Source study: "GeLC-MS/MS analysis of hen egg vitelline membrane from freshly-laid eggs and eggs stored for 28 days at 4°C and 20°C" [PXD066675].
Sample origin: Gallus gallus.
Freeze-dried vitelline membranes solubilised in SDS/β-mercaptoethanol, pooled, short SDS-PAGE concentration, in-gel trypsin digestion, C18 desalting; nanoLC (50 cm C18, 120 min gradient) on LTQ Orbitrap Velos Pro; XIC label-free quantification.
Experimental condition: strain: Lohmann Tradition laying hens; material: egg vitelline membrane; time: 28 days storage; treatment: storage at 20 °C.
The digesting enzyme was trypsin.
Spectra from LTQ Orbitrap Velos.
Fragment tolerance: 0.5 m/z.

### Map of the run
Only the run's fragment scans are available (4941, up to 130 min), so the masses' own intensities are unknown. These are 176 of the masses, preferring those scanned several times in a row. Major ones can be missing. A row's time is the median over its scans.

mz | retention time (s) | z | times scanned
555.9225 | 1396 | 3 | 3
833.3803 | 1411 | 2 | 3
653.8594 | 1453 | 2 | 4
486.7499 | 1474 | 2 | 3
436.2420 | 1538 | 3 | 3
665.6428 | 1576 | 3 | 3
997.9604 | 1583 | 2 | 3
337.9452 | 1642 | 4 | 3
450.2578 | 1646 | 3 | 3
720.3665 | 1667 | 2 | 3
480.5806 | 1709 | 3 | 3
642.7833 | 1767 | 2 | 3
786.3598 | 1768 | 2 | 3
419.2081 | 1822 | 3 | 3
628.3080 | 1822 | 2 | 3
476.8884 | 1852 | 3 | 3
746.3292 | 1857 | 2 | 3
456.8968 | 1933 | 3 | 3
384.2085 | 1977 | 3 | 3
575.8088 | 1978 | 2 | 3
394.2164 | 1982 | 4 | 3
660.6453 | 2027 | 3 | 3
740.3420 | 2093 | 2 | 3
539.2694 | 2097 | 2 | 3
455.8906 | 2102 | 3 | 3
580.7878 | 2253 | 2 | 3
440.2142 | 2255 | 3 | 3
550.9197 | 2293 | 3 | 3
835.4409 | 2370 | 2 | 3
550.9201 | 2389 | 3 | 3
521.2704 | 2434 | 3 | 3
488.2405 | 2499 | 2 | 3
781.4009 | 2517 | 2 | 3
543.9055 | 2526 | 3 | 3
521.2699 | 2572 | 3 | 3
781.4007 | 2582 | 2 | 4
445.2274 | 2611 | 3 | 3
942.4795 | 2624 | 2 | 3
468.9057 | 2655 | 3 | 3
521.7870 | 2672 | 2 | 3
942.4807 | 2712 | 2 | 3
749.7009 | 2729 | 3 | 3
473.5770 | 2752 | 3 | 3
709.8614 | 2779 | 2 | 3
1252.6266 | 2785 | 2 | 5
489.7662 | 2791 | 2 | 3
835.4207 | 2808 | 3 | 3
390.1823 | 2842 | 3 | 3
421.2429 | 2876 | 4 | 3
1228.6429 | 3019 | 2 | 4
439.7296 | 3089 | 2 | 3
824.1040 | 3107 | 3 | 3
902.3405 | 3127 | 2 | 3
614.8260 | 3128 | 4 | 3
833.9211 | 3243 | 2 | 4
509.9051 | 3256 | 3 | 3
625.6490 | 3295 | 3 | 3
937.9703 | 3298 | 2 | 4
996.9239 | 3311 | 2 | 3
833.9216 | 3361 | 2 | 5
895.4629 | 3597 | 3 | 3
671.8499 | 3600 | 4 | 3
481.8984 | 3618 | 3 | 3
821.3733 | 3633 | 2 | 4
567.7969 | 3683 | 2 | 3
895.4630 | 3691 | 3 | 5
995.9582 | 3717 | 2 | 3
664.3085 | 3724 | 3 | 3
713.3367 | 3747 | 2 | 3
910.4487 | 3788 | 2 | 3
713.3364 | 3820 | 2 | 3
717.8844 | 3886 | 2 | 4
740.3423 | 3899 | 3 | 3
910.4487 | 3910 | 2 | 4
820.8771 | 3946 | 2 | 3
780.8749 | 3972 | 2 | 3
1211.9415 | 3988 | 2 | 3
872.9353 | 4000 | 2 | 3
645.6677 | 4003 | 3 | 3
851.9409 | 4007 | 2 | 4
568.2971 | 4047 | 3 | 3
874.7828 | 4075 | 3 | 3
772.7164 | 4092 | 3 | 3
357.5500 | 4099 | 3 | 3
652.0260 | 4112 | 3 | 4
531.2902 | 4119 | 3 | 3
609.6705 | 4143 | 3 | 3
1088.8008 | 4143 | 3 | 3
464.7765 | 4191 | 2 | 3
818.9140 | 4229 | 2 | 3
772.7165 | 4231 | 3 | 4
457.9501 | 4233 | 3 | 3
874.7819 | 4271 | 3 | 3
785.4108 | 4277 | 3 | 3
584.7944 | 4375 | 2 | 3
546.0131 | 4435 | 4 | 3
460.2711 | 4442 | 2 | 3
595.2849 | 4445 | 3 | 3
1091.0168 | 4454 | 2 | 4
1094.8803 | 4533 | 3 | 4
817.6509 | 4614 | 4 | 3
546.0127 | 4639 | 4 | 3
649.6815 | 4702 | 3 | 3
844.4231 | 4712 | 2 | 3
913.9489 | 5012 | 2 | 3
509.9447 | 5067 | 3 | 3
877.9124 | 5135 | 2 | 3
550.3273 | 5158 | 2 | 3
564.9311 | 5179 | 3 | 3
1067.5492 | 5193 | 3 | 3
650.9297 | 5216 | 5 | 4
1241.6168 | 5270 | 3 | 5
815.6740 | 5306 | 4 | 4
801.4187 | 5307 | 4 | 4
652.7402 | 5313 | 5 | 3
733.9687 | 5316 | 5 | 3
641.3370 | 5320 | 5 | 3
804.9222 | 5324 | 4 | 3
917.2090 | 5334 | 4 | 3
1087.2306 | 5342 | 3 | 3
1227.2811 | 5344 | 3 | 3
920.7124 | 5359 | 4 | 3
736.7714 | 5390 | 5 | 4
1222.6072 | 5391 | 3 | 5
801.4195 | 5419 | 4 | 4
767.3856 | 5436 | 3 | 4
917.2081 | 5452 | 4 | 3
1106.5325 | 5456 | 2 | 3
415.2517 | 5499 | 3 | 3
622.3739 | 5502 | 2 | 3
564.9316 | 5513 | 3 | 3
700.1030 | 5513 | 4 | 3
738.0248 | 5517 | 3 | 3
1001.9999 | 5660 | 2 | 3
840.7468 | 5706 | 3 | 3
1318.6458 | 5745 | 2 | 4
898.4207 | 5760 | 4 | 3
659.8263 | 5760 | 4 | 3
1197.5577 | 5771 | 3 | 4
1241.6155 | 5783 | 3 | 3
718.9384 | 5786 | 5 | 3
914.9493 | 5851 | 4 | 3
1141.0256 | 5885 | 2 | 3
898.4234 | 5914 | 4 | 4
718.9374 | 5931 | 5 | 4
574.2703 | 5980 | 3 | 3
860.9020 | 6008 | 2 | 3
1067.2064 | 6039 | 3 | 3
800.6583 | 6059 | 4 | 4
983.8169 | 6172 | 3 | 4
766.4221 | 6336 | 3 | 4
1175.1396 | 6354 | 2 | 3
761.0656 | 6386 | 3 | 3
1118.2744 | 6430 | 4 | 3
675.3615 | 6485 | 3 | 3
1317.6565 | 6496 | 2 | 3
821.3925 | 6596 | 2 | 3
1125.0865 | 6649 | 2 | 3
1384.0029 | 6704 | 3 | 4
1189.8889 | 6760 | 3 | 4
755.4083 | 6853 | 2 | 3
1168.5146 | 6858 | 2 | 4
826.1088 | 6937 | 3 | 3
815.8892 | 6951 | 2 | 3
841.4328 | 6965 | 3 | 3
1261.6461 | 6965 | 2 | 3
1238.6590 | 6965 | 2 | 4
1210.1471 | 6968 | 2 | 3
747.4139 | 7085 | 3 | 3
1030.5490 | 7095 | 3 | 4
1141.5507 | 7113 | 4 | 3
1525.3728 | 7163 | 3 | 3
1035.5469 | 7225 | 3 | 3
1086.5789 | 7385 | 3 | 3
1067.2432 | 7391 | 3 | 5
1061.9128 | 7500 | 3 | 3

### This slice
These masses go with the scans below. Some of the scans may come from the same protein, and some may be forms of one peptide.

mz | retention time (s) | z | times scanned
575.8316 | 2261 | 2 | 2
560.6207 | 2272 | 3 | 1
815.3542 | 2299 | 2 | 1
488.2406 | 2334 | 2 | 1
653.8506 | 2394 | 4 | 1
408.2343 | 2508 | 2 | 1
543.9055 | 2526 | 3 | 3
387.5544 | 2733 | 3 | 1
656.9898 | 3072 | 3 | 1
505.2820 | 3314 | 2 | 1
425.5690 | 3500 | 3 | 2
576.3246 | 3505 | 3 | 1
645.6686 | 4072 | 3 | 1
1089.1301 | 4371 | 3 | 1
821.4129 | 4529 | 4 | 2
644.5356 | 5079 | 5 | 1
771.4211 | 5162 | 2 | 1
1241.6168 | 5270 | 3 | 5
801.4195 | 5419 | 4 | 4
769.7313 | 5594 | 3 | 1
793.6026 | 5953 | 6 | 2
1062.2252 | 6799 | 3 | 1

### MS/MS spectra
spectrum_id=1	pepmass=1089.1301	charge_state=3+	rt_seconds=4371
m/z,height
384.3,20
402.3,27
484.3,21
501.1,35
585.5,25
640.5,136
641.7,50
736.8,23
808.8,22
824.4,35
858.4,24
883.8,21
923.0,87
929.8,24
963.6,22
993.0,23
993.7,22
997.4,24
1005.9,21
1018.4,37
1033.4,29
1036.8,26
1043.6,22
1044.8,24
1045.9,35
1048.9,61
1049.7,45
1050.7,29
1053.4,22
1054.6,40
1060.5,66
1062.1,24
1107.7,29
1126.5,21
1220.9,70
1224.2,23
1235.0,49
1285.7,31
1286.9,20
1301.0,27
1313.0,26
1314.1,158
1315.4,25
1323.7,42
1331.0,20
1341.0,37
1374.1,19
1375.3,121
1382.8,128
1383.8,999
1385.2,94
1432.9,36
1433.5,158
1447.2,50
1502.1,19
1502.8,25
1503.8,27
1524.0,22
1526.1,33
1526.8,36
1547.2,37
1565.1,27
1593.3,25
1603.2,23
Candidates: {"NTWVPVEGSRDVC[+57.0215]N[+0.9840]C[+57.0215]C[+57.0215]ETGNC[+57.0215]EPPALSR": "80%", "NTWVPVEGSRDVC[+57.0215]NC[+57.0215]C[+57.0215]ETGN[+0.9840]C[+57.0215]EPPALSR": "10%"}
Source protein: Zona pellucida sperm-binding protein 3 (ZP3, P79762)
Identified fragments, taking the likeliest candidate: {"384.3": "b3-18", "402.3": "b3", "484.3": "b4-17", "640.5": "y6", "641.7": "y6 isotope", "963.6": "y16(2+)", "1043.6": "y9", "1323.7": "b12-17", "1382.8": "y24(2+)", "1432.9": "y25(2+)", "1502.8": "b26(2+)"}

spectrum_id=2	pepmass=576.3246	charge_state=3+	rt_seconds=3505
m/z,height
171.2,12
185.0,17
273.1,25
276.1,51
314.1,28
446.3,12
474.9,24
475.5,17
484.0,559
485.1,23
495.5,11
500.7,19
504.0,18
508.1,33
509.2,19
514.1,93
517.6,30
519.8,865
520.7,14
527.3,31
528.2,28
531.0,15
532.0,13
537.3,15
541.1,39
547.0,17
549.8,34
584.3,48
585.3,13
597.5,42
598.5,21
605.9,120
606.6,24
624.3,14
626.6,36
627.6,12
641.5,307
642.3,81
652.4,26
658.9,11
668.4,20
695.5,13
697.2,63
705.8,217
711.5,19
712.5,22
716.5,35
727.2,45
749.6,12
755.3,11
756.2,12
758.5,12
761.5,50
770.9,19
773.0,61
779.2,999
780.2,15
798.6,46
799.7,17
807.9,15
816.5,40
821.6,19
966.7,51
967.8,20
Candidates: {"AVFQANQENVPILKR": "90%"}
Source protein: Sodium/potassium-transporting ATPase subunit alpha (ATP1A1, A0A8V1A740)
Identified fragments: {"514.1": "y13-17(3+) or y13-18(3+)", "519.8": "y13(3+)", "605.9": "y10(2+)", "626.6": "y5", "627.6": "y5 isotope", "641.5": "y11(2+)", "705.8": "y12(2+)", "779.2": "y13(2+)"}

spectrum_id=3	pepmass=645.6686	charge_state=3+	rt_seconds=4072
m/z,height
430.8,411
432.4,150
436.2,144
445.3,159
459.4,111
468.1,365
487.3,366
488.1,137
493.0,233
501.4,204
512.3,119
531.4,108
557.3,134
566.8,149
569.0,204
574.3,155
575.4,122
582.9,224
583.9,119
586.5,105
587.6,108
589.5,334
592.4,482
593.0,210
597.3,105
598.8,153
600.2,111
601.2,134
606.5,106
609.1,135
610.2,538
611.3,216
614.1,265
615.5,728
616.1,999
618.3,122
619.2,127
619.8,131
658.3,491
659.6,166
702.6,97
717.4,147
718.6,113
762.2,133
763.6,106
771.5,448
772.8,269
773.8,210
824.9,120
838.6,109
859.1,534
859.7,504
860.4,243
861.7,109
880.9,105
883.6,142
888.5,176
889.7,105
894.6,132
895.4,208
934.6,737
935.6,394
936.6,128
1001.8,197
Candidates: {"FAGDNRNLIYITC[+57.0215]HLK": "99%"}
Source protein: Zona pellucida sperm-binding protein 3 (ZP3, P79762)
Identified fragments: {"468.1": "y7(2+)", "487.3": "b5-18", "501.4": "b9(2+)", "557.3": "y4", "582.9": "b10(2+)", "658.3": "y5", "771.5": "y6", "838.6": "b14(2+)", "859.1": "y14(2+)", "888.5": "b8", "894.6": "y15(2+)", "934.6": "y7", "935.6": "y7 isotope"}

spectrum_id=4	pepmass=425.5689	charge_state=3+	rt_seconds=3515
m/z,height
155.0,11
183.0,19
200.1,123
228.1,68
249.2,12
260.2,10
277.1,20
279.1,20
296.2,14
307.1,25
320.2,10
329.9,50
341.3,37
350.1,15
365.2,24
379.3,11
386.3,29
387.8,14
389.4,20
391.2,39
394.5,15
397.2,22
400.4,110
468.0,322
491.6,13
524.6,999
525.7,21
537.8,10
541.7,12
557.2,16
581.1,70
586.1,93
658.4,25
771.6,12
Relative to scan 3, this peptide measures about 660.30 Da lighter. The peaks in common include scan 3's y5 and y7(2+). Moved by the same mass: scan 3's b8 to 228.1 (b2 here).
Candidates: {"NLIYITC[+57.0215]HLK": "99%"}
Source protein: Zona pellucida sperm-binding protein 3 (ZP3, P79762)
Identified fragments: {"200.1": "a2", "228.1": "b2", "279.1": "y4(2+)", "329.9": "y5(2+)", "341.3": "b3", "386.3": "y6(2+)", "397.2": "y3", "468.0": "y7(2+)", "524.6": "y8(2+)", "581.1": "y9(2+)", "658.4": "y5"}

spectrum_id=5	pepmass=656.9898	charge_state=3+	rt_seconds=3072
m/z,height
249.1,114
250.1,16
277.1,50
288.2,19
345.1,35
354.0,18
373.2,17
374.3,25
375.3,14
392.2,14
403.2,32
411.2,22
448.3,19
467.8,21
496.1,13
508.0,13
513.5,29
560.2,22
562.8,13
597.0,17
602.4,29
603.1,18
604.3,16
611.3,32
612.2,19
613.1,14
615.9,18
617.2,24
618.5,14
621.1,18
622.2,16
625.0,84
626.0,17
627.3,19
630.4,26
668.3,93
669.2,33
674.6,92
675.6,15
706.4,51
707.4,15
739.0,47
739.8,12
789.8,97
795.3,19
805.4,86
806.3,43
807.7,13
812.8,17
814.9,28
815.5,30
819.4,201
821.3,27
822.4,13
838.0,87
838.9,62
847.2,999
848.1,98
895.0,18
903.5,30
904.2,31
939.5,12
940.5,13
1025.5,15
Candidates: {"YIDTEVENAIN[+0.9840]GVKQM[+15.9949]K": "85%", "YIDTEVENAINGVKQ[+0.9840]M[+15.9949]K": "10%"}
Source protein: Clusterin (CLU, A0A8V0Y0J2)
Identified fragments, taking the likeliest candidate: {"249.1": "a2", "467.8": "y8(2+)", "560.2": "y10(2+)", "625.0": "y11(2+)", "674.6": "y12(2+)", "706.4": "y6", "707.4": "y6 isotope", "739.0": "y13(2+)", "789.8": "y14(2+)", "821.3": "y7", "822.4": "y7 isotope", "838.0": "y15-18(2+)", "847.2": "y15(2+)"}

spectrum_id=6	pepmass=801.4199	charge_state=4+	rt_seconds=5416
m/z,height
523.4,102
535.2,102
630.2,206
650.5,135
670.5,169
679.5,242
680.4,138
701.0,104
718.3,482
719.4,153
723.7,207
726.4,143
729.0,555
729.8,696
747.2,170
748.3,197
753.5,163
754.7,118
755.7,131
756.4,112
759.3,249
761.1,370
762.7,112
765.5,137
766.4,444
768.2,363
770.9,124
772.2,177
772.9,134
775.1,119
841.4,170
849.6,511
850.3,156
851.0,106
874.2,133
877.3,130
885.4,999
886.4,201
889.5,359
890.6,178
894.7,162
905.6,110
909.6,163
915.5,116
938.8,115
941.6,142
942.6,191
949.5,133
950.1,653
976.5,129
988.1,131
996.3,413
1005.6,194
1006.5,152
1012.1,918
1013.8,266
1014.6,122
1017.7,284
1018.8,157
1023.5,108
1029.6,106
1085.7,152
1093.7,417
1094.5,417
Candidates: {"AVAGSHPVAVQC[+57.0215]QEAQLVVTVHRDLFGTGR": "99%"}
Source protein: Zona pellucida sperm-binding protein 3 (ZP3, P79762)
Identified fragments: {"523.4": "b6", "650.5": "y6", "729.0": "y13(2+)", "753.5": "b15(2+)", "765.5": "y7", "849.6": "y15(2+)", "874.2": "b17(2+)", "885.4": "y16(2+)", "889.5": "b10", "890.6": "b10 isotope", "949.5": "y17(2+)", "1013.8": "y18(2+)", "1017.7": "b11", "1018.8": "b11 isotope", "1023.5": "b20(2+)", "1093.7": "y19(2+)"}

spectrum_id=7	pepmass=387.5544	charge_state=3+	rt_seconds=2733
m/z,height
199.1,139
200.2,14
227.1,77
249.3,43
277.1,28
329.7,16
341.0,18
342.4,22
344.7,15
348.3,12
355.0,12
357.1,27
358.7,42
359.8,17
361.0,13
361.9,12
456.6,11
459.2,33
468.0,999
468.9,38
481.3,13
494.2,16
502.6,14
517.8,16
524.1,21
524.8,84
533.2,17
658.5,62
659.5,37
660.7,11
Compared with scan 4, the neutral mass is about 114.04 Da lighter. Recurring here: scan 4's y5 and y7(2+). Shifted by that mass: that scan's b3 to 227.1 (b2 here).
Candidates: {"LIYITC[+57.0215]HLK": "70%", "LLYITC[+57.0215]HLK": "25%"}
Source protein: Zona pellucida sperm-binding protein 3 (ZP3, P79762)
Identified fragments, taking the likeliest candidate: {"199.1": "a2 or y3(2+)", "227.1": "b2", "468.0": "y7(2+)", "658.5": "y5"}

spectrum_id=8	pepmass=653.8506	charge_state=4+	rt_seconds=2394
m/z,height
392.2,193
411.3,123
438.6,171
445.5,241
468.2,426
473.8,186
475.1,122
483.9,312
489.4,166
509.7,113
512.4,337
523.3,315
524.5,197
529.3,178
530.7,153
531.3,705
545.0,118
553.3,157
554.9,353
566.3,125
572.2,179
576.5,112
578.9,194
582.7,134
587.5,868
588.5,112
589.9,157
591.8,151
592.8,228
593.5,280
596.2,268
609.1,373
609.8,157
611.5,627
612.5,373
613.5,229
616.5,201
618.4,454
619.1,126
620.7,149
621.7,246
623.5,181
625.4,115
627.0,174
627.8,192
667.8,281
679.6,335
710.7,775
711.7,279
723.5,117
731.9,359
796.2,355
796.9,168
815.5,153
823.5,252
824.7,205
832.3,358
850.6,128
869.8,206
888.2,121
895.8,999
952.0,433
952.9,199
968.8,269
Candidates: {"RAVAGSHPVAVQC[+57.0215]QEAQLVVTVHR": "99%"}
Source protein: Zona pellucida sperm-binding protein 3 (ZP3, P79762)
Identified fragments: {"411.3": "y3", "438.6": "b9(2+)", "512.4": "y4", "531.3": "b15(3+)", "554.9": "b16(3+)", "587.5": "b12(2+)", "611.5": "y5", "667.8": "b13(2+)", "679.6": "b7", "710.7": "y6", "711.7": "y6 isotope", "731.9": "b14(2+)", "796.2": "b15(2+) or y22(3+)", "869.8": "y15(2+)", "895.8": "b17(2+)", "952.0": "b18(2+) or y8"}

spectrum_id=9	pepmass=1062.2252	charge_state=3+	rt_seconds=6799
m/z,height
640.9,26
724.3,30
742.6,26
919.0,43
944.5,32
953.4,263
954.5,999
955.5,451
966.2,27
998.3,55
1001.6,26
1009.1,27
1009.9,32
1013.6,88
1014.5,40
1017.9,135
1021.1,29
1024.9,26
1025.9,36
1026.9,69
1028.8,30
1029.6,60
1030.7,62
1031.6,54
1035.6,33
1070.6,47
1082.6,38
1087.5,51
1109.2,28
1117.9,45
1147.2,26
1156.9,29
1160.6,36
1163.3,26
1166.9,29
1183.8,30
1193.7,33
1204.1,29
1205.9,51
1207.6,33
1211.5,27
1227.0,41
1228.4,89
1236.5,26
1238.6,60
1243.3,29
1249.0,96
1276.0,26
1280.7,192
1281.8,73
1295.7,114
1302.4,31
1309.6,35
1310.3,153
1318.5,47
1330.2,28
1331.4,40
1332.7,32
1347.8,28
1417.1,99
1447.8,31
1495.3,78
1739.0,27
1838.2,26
Candidates: {"VPGVTLYYQGLRVPFTLPLGPSSSSYETR": "90%"}
Source protein: a variant or close relative of Vitellogenin-1 (VTG1, P87498)
Identified fragments: {"742.6": "y6", "953.4": "b17(2+)", "1001.6": "b18(2+)", "1013.6": "y9", "1014.5": "y9 isotope", "1070.6": "y10", "1082.6": "y20(2+)", "1183.8": "y11", "1228.4": "y22(2+)", "1280.7": "y12", "1281.8": "y12 isotope", "1347.8": "b12", "1417.1": "y25(2+)", "1739.0": "y16", "1838.2": "y17"}

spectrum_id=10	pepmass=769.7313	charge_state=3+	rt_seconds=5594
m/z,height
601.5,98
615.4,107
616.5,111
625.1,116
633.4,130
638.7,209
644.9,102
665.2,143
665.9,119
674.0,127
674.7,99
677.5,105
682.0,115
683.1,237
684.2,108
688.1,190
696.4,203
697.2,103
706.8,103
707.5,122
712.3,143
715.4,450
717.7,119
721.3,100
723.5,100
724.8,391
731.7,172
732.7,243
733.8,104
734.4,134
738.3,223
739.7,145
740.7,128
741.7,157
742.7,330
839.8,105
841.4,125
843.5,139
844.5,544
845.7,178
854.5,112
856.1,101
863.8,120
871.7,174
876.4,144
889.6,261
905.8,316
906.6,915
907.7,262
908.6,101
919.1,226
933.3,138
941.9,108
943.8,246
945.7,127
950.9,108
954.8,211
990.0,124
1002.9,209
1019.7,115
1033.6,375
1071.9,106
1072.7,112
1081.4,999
Candidates: {"QLSAAGSKYIDTEVENAINGVK": "99%"}
Source protein: Clusterin (CLU, A0A8V0Y0J2)
Identified fragments: {"601.5": "y6", "615.4": "b7", "644.9": "y12(2+)", "683.1": "b13(2+)", "715.4": "y7", "732.7": "b14(2+)", "844.5": "y8", "845.7": "y8 isotope", "906.6": "b9", "907.7": "b9 isotope", "919.1": "y17(2+)", "954.8": "y18(2+)", "1019.7": "b10", "1033.6": "y20(2+)", "1072.7": "y10", "1081.4": "b21(2+)"}

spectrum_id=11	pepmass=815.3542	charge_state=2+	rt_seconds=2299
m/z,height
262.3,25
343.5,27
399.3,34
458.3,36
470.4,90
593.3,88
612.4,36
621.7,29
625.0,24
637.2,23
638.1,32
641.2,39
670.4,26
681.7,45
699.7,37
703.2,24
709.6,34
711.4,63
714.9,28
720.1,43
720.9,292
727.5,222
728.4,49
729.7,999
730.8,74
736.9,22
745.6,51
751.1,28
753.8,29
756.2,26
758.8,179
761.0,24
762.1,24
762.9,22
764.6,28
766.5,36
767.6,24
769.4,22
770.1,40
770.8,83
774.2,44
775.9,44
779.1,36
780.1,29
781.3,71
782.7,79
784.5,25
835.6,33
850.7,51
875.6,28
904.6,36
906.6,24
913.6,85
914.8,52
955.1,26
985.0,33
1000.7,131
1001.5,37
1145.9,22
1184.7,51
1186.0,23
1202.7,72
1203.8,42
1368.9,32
Candidates: {"GDPSAW[+15.9949]SWGAEAHSR": "85%"}
Source protein: Zona pellucida sperm-binding protein 3 (ZP3, P79762)
Identified fragments: {"262.3": "y2", "399.3": "y3", "470.4": "y4", "612.4": "b6-18", "670.4": "y6", "709.6": "y7-18", "727.5": "y7", "728.4": "y7 isotope", "729.7": "y13(2+)", "913.6": "y8", "914.8": "y8 isotope", "1000.7": "y9", "1184.7": "y10-18", "1202.7": "y10", "1203.8": "y10 isotope"}

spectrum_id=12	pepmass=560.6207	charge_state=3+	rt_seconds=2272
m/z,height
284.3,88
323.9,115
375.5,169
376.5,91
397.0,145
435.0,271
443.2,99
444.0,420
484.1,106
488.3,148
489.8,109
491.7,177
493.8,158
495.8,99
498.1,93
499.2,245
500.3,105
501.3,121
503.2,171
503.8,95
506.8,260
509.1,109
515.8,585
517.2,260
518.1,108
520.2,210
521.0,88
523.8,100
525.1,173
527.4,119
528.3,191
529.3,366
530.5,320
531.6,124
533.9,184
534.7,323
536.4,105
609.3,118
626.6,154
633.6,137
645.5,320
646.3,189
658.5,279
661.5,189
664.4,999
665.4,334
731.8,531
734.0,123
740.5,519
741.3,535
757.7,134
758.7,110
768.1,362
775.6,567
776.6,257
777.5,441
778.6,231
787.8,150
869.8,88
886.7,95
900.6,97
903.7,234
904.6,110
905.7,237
Candidates: no peptide assigned

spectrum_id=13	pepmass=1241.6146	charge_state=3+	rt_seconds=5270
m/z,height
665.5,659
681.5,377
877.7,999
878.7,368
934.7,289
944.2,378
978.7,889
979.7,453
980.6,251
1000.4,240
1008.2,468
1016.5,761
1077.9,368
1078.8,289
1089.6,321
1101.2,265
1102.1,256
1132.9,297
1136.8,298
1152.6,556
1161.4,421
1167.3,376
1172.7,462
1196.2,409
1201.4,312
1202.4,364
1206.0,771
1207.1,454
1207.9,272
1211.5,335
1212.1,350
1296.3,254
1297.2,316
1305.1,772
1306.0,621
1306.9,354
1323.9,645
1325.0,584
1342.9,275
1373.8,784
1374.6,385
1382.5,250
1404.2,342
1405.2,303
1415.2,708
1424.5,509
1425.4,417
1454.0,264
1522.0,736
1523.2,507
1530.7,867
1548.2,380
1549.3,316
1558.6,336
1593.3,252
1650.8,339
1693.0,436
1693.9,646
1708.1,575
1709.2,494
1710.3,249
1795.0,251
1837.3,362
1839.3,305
Candidates: {"HSSLNAAHNTVTFAAGLH[+57.0215]EC[+57.0215]GSVVQVTPDTLIYR": "35%"}
Source protein: Zona pellucida sperm-binding protein 3 (ZP3, P79762), if the peptide is right
Identified fragments: {"665.5": "y5", "681.5": "b7", "877.7": "y7", "878.7": "y7 isotope", "944.2": "b18(2+)", "978.7": "y8", "979.7": "y8 isotope", "1016.5": "y17(2+)", "1077.9": "y9", "1078.8": "y9 isotope", "1101.2": "y19(2+)", "1132.9": "b11", "1136.8": "y20(2+)", "1167.3": "y32(3+)", "1206.0": "y10", "1207.1": "y10 isotope", "1296.3": "y23(2+)", "1305.1": "y11", "1306.0": "y11 isotope", "1323.9": "b25(2+)", "1404.2": "y12", "1405.2": "y12 isotope", "1522.0": "y27(2+)", "1548.2": "y14", "1549.3": "y14 isotope", "1593.3": "y29(2+)", "1693.0": "b17", "1708.1": "y15", "1709.2": "y15 isotope", "1837.3": "y16"}

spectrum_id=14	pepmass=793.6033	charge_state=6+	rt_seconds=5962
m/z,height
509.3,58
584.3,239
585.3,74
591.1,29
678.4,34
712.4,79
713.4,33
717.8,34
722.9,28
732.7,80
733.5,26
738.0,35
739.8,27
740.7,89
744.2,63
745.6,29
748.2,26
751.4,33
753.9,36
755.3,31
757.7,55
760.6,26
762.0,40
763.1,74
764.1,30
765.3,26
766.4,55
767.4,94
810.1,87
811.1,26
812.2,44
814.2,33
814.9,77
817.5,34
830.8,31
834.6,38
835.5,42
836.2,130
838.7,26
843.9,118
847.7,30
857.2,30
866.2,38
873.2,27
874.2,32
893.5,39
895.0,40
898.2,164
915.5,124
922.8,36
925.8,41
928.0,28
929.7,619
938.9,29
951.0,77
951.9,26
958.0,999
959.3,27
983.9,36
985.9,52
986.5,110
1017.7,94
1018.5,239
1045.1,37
Candidates: no peptide assigned

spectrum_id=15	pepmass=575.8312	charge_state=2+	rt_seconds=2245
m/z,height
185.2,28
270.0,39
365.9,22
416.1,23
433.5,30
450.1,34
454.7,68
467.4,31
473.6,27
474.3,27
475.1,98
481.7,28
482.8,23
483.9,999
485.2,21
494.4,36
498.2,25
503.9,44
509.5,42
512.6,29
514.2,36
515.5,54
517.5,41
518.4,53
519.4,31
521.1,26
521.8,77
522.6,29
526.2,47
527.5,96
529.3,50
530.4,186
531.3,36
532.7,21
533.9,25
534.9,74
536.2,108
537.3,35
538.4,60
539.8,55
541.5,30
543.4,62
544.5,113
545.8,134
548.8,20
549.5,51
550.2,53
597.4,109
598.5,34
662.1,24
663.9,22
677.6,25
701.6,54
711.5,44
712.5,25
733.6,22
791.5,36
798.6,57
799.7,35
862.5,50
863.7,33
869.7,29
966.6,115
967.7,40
Candidates: {"PSPASNPVIIR": "99%"}
Source protein: Zona pellucida sperm-binding protein 3 (ZP3, P79762)
Identified fragments: {"185.2": "b2", "475.1": "y9-18(2+)", "483.9": "y9(2+)", "527.5": "y10(2+)", "536.2": "b6-18", "597.4": "y5", "598.5": "y5 isotope", "711.5": "y6", "712.5": "y6 isotope", "798.6": "y7", "799.7": "y7 isotope", "869.7": "y8", "966.6": "y9", "967.7": "y9 isotope"}

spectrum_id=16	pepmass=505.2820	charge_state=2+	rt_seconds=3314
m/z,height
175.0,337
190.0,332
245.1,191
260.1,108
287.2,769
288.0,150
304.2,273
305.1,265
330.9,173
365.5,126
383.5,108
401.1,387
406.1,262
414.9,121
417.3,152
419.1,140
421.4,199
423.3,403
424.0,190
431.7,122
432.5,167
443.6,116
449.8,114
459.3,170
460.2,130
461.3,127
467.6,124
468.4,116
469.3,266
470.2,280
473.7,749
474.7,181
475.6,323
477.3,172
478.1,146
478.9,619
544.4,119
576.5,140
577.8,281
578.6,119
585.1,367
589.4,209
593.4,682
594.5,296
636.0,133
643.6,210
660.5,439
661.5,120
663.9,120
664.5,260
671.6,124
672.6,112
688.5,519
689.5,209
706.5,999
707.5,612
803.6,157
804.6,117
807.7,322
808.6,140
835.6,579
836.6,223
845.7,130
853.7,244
Candidates: {"FRID[+57.0215]VFR": "90%"}
Source protein: Zona pellucida sperm-binding protein 3 (ZP3, P79762)
Identified fragments: {"175.0": "y1", "287.2": "b2-17", "304.2": "b2", "417.3": "b3", "421.4": "y3", "589.4": "b4", "593.4": "y4", "594.5": "y4 isotope", "688.5": "b5", "689.5": "b5 isotope", "706.5": "y5", "835.6": "b6", "836.6": "b6 isotope"}

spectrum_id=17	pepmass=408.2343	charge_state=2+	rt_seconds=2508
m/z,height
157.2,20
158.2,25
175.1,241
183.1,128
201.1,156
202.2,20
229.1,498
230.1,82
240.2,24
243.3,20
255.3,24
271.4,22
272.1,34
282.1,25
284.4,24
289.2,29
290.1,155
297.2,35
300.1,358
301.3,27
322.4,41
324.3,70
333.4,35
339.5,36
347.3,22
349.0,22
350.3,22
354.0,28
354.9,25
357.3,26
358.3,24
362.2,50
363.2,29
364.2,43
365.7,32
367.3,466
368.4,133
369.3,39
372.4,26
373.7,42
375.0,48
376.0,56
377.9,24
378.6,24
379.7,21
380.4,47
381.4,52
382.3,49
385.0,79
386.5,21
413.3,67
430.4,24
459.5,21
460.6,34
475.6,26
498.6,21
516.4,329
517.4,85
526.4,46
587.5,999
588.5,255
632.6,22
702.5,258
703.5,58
Candidates: {"IDALLDR": "99%"}
Source protein: Clusterin (CLU, A0A8V0Y0J2)
Identified fragments: {"175.1": "y1", "201.1": "a2", "229.1": "b2", "290.1": "y2", "300.1": "b3", "413.3": "b4", "516.4": "y4", "517.4": "y4 isotope", "526.4": "b5", "587.5": "y5", "588.5": "y5 isotope", "702.5": "y6", "703.5": "y6 isotope"}

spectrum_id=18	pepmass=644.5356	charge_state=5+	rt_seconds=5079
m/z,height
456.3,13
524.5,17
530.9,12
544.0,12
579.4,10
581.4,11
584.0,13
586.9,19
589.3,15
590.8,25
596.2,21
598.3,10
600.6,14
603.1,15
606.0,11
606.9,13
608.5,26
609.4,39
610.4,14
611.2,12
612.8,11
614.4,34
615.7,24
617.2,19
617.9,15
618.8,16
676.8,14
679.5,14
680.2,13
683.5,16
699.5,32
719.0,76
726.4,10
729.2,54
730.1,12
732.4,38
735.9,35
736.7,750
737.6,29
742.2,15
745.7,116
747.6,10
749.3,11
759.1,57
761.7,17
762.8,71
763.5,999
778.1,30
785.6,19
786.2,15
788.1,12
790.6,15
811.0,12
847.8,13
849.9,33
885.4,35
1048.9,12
Candidates: unknown

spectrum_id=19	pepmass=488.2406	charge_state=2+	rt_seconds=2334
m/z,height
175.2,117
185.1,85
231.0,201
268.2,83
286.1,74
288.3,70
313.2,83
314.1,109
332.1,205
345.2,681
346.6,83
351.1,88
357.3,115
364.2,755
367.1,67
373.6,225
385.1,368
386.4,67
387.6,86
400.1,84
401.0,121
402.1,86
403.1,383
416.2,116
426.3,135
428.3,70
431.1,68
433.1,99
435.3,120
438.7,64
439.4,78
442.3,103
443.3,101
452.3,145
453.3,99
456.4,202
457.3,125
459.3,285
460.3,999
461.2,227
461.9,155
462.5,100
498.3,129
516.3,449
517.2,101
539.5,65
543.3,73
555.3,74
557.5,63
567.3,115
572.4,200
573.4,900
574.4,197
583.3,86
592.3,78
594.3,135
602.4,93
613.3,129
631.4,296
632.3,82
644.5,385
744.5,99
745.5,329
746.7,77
Candidates: {"MVGGGGGGVER": "90%"}
Source protein: RING-type E3 ubiquitin transferase (LOC107050103, A0A8V0XAL1)
Identified fragments: {"175.2": "y1", "231.0": "b2", "286.1": "y2-18", "288.3": "b3", "345.2": "b4", "386.4": "y3-17", "403.1": "y3", "442.3": "y4-18", "459.3": "b6", "460.3": "y4", "461.2": "y4 isotope", "498.3": "b7-18", "516.3": "b7", "517.2": "b7 isotope", "555.3": "b8-18", "573.4": "b8", "631.4": "y7", "632.3": "y7 isotope", "745.5": "y9"}

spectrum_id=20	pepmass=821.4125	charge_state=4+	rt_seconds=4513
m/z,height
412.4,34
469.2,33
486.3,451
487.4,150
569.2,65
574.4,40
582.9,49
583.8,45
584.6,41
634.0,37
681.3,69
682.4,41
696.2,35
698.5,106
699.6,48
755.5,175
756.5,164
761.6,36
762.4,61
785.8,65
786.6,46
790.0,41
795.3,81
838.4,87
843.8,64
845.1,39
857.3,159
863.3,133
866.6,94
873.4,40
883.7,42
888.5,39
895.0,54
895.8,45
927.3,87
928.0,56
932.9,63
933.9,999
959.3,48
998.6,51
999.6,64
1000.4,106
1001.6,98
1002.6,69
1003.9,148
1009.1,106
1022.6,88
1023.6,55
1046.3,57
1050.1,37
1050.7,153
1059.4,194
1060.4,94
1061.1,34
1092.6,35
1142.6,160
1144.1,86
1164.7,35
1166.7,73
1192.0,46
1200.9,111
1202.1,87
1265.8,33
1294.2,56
Against scan 3, the neutral mass is about 1347.64 Da heavier. The peaks in common include scan 3's b8, b10(2+) and b14(2+).
Candidates: {"FAGDNRNLIYITC[+57.0215]HLKVTPADQGPDPQNK": "99%"}
Source protein: Zona pellucida sperm-binding protein 3 (ZP3, P79762)
Identified fragments: {"486.3": "y4", "487.4": "y4 isotope", "582.9": "b10(2+)", "698.5": "y6", "699.6": "y6 isotope", "755.5": "y7", "838.4": "b14(2+)", "883.7": "y8", "888.5": "b8", "927.3": "y24(3+) or b25-18(3+)", "998.6": "y9", "1022.6": "y27(3+)", "1059.4": "b18(2+)", "1164.7": "b10", "1166.7": "y11", "1200.9": "b21(2+)"}

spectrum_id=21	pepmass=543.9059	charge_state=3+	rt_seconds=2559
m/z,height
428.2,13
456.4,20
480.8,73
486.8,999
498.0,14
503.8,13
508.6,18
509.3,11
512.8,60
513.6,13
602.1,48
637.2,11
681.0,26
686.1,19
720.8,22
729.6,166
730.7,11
Candidates: {"GDPSAWSWGAEAH[+15.9949]SR": "20%", "GDPSAWSW[+15.9949]GAEAHSR": "15%"}
Source protein: Zona pellucida sperm-binding protein 3 (ZP3, P79762), if the peptide is right
Identified fragments, taking the likeliest candidate: {"486.8": "y13(3+)", "602.1": "y10(2+)", "681.0": "y12(2+)", "729.6": "y13(2+)"}

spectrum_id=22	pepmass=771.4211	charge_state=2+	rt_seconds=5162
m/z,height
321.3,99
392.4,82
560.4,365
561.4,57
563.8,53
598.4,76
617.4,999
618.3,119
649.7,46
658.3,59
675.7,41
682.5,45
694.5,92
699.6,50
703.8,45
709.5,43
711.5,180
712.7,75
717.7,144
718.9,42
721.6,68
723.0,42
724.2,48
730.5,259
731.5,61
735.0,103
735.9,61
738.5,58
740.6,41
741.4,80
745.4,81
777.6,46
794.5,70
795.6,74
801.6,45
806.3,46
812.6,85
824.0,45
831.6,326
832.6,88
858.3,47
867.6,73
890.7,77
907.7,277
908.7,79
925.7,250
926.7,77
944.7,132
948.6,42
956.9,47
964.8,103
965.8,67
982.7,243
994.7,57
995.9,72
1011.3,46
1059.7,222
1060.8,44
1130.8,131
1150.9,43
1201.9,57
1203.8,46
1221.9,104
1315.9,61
Candidates: {"LINAADLTLGPAAC[+71.0371]K": "75%"}
Source protein: Zona pellucida sperm-binding protein 3 (ZP3, P79762), if the peptide is right
Identified fragments: {"321.3": "y2", "392.4": "y3", "560.4": "y5", "561.4": "y5 isotope", "598.4": "b6", "617.4": "y6", "618.3": "y6 isotope", "694.5": "b7-17", "711.5": "b7", "712.7": "b7 isotope", "730.5": "y7", "731.5": "y7 isotope", "794.5": "b8-18", "795.6": "b8-17", "812.6": "b8", "831.6": "y8", "832.6": "y8 isotope", "907.7": "b9-18", "925.7": "b9", "944.7": "y9", "964.8": "b10-18", "965.8": "b10-18 isotope", "982.7": "b10", "1059.7": "y10", "1060.8": "y10 isotope", "1130.8": "y11", "1150.9": "b12", "1203.8": "b13-18", "1221.9": "b13", "1315.9": "y13"}

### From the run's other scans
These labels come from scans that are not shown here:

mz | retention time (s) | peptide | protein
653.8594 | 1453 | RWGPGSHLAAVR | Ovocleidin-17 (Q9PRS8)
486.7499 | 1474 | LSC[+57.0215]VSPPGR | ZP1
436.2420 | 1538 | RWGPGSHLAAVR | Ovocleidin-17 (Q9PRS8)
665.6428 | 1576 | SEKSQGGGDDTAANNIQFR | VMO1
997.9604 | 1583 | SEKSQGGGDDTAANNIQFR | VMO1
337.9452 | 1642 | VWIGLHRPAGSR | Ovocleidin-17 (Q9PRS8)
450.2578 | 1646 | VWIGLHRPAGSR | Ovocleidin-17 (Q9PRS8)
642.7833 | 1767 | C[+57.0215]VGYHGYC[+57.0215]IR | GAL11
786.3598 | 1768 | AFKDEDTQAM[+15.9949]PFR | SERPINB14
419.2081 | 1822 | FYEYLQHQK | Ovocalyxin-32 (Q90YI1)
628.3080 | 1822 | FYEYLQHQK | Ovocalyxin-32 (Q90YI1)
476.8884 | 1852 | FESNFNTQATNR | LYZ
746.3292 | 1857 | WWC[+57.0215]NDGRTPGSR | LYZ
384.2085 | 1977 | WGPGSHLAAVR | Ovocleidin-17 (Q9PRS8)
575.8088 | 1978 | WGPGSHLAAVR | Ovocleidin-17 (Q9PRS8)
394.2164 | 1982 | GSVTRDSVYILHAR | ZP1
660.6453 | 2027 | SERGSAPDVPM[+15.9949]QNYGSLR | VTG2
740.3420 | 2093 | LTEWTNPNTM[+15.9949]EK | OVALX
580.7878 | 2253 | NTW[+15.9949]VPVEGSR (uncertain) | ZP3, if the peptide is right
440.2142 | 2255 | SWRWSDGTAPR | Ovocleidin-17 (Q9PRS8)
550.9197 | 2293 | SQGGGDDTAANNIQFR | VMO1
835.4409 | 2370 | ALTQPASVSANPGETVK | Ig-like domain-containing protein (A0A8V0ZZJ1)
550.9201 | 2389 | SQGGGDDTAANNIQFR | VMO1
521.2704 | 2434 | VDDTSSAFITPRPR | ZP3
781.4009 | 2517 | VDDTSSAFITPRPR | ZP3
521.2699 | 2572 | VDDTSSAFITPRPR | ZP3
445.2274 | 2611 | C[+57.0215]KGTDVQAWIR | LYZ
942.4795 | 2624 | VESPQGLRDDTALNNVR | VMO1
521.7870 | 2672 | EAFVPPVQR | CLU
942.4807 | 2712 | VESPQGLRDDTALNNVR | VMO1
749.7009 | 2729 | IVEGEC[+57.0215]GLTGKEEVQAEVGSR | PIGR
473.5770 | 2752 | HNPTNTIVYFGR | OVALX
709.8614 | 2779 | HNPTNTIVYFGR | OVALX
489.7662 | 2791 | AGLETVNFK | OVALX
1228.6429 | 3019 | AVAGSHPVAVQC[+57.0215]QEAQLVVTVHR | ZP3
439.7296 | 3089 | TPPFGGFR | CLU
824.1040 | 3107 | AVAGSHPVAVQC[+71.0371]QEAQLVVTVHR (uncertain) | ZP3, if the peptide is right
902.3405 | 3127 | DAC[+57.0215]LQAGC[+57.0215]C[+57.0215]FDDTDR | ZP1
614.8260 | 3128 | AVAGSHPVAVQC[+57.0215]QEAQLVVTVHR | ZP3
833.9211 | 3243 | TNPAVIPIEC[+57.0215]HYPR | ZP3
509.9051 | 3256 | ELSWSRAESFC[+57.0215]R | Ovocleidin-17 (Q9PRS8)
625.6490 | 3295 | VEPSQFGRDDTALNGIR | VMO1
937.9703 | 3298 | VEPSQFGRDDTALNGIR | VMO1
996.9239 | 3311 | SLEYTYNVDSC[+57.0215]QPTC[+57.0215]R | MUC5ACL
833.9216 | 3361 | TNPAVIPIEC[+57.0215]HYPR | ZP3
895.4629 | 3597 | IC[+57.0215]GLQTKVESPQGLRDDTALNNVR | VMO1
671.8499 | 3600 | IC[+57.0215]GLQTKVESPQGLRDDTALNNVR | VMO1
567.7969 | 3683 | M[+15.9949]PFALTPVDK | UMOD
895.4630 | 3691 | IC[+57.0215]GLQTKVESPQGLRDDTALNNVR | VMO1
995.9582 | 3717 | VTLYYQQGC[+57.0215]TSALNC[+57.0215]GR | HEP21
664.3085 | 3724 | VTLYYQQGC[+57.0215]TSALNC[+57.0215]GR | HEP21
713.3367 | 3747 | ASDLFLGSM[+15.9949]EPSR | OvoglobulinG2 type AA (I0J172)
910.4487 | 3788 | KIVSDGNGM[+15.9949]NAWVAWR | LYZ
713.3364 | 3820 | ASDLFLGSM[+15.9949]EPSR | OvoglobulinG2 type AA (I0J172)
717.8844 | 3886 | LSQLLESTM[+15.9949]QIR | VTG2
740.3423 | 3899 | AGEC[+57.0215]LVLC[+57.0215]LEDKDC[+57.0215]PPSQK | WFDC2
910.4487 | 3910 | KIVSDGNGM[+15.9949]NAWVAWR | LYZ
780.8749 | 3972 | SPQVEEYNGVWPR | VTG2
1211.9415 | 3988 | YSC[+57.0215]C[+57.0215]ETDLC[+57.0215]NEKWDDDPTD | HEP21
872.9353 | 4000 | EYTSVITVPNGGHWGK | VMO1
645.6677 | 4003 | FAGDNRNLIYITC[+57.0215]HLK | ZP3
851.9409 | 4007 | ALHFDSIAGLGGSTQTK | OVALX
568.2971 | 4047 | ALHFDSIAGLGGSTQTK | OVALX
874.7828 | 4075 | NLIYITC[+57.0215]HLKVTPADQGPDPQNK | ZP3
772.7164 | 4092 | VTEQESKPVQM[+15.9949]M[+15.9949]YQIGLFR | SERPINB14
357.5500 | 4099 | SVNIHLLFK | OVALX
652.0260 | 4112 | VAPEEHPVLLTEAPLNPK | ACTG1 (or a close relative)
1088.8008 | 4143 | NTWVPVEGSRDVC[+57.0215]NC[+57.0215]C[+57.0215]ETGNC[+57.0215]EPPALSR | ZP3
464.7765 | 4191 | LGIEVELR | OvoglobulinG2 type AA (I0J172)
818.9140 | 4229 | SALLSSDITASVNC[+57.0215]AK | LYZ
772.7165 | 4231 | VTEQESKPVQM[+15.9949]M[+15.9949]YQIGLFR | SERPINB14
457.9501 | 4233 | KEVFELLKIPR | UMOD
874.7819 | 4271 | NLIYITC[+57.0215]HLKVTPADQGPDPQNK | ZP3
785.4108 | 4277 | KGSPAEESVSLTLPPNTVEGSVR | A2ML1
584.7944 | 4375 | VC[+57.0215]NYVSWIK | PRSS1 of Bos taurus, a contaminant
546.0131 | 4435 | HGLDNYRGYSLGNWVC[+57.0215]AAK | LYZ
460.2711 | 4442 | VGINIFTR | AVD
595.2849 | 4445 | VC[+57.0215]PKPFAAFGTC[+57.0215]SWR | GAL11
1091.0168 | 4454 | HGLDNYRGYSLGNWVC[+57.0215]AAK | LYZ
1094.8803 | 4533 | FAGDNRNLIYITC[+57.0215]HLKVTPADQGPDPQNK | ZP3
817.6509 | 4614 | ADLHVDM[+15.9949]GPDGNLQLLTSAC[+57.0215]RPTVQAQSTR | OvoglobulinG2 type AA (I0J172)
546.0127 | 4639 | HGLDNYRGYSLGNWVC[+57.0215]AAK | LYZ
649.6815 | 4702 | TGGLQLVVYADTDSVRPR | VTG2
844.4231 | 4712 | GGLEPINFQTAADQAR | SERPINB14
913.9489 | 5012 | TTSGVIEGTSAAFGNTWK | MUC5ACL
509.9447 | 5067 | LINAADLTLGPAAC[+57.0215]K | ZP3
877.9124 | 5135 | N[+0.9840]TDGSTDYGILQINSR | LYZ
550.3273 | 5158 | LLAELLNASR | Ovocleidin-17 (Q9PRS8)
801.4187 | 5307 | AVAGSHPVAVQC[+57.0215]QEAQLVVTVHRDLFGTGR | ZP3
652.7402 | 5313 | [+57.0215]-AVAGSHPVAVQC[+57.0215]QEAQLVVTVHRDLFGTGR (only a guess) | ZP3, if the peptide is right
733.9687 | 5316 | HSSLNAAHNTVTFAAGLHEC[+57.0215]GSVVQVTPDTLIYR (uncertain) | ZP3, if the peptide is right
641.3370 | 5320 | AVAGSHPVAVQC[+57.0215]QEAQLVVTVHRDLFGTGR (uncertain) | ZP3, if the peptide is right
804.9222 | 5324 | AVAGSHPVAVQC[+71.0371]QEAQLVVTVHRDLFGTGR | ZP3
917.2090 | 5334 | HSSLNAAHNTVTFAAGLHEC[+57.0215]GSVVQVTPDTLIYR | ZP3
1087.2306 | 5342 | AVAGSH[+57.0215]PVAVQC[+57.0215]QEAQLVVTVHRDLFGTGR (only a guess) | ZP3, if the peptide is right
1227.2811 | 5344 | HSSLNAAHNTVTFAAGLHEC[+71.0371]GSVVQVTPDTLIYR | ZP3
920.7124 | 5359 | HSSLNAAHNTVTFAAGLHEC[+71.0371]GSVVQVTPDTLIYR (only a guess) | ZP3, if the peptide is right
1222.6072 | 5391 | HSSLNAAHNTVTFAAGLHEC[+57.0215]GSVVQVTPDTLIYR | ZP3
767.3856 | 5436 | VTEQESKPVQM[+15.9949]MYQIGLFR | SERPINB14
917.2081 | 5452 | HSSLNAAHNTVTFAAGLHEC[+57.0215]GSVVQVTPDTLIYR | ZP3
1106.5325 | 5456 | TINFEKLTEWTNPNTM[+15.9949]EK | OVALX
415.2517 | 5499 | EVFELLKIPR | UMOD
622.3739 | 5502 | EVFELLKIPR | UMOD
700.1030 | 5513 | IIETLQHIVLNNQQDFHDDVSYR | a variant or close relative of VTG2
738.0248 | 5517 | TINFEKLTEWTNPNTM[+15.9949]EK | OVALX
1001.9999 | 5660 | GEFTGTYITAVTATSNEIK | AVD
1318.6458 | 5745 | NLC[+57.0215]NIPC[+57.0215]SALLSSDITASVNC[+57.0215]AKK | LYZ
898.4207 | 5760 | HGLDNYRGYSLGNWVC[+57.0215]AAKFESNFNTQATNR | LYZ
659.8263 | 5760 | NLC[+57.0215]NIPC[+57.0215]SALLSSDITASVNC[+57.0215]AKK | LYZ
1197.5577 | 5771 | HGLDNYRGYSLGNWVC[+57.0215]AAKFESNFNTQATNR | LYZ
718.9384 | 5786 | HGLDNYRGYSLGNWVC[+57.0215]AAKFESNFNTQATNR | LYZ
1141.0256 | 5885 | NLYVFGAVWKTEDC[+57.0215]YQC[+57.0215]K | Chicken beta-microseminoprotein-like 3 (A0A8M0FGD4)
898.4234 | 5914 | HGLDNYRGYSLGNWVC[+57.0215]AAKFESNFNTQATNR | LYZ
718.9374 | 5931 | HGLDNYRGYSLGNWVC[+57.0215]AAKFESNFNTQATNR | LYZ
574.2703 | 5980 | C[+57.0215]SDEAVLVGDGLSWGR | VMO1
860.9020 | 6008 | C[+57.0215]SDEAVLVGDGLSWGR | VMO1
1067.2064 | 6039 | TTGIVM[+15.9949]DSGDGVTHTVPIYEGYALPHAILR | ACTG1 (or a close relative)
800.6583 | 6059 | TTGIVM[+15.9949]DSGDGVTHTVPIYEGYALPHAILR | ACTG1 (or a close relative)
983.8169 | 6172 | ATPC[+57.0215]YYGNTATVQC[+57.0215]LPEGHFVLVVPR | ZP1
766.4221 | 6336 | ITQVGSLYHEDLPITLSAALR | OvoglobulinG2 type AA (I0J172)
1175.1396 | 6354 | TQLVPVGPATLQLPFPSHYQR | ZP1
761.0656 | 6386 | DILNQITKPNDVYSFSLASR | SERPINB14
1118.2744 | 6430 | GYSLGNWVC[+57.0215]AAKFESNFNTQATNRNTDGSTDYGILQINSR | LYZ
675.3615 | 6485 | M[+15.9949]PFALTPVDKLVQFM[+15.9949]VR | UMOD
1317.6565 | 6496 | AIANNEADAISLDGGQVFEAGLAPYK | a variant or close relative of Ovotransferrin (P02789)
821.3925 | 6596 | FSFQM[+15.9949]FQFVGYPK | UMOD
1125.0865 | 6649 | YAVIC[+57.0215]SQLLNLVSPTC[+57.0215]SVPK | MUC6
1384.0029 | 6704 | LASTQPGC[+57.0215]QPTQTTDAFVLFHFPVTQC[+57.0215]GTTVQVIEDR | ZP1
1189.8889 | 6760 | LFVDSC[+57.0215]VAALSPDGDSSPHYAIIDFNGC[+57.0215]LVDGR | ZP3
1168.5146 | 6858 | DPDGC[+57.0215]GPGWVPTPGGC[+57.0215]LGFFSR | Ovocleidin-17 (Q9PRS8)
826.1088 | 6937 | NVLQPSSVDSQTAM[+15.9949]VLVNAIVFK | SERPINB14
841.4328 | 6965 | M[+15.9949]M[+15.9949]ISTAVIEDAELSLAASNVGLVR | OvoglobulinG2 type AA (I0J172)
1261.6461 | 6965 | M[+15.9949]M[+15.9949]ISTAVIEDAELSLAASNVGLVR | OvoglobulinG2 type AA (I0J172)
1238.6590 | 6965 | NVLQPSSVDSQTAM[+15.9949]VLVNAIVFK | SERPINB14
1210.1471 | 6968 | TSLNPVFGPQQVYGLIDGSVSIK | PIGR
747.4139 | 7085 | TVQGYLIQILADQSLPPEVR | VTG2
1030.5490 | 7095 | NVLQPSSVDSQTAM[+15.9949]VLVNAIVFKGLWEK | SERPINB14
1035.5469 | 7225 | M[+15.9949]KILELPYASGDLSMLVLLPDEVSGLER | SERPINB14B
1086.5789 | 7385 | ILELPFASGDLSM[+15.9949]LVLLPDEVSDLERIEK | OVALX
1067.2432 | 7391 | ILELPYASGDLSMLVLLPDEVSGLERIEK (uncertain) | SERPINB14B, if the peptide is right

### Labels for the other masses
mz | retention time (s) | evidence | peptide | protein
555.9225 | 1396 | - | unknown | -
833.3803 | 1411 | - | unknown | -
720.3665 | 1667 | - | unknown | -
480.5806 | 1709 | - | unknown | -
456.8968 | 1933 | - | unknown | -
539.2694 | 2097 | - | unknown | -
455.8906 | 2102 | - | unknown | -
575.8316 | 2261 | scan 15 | PSPASNPVIIR | ZP3
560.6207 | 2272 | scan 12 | unknown | -
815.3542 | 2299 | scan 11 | GDPSAW[+15.9949]SWGAEAHSR | ZP3
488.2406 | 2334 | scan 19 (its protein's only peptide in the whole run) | MVGGGGGGVER | RING-type E3 ubiquitin transferase (A0A8V0XAL1) (rests on one peptide)
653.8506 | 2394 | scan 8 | RAVAGSHPVAVQC[+57.0215]QEAQLVVTVHR | ZP3
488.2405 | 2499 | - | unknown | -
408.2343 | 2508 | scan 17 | IDALLDR | CLU
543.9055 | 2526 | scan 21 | GDPSAWSWGAEAH[+15.9949]SR (only a guess) | ZP3, if the peptide is right
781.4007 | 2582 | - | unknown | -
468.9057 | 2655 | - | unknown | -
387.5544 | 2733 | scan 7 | LIYITC[+57.0215]HLK (I or L uncertain) | ZP3
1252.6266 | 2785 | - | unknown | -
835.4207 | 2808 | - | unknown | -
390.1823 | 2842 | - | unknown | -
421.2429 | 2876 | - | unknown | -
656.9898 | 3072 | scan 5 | YIDTEVENAIN[+0.9840]GVKQM[+15.9949]K (site uncertain) | CLU
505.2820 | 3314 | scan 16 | FRID[+57.0215]VFR | ZP3
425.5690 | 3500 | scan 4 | NLIYITC[+57.0215]HLK | ZP3
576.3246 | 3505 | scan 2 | AVFQANQENVPILKR | ATP1A1
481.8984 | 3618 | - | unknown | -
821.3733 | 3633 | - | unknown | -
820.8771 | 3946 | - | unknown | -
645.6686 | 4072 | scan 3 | FAGDNRNLIYITC[+57.0215]HLK | ZP3
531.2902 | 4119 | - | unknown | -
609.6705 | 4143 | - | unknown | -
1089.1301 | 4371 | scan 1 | NTWVPVEGSRDVC[+57.0215]N[+0.9840]C[+57.0215]C[+57.0215]ETGNC[+57.0215]EPPALSR (site uncertain) | ZP3
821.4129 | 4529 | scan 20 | FAGDNRNLIYITC[+57.0215]HLKVTPADQGPDPQNK | ZP3
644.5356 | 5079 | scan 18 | unknown | -
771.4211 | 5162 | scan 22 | LINAADLTLGPAAC[+71.0371]K (uncertain) | ZP3, if the peptide is right
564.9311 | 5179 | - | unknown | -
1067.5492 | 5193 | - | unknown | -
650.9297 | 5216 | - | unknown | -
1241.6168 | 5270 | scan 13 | HSSLNAAHNTVTFAAGLH[+57.0215]EC[+57.0215]GSVVQVTPDTLIYR (only a guess) | ZP3, if the peptide is right
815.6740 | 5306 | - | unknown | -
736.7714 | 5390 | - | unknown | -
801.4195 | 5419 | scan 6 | AVAGSHPVAVQC[+57.0215]QEAQLVVTVHRDLFGTGR | ZP3
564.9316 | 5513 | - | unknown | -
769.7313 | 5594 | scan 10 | QLSAAGSKYIDTEVENAINGVK | CLU
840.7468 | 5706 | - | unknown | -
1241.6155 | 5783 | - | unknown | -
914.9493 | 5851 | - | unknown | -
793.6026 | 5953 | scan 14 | unknown | -
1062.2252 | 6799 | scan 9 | VPGVTLYYQGLRVPFTLPLGPSSSSYETR | a variant or close relative of VTG1
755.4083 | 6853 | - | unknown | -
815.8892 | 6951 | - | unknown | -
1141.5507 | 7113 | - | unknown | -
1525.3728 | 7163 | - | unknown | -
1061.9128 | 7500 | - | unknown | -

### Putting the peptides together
- Scans 1, 3, 4, 6, 7, 8, 11, 15, 16 and 20: 10 peptides of Zona pellucida sperm-binding protein 3 (ZP3, P79762). These scans cover residues 32-76, 132-142, 276-311 and 320-347 of its 437 residues. Scans 13, 21 and 22 may belong here too.
- Scans 5, 10 and 17: 3 peptides of Clusterin (CLU, A0A8V0Y0J2). These scans cover residues 84-108 and 210-216 of its 503 residues.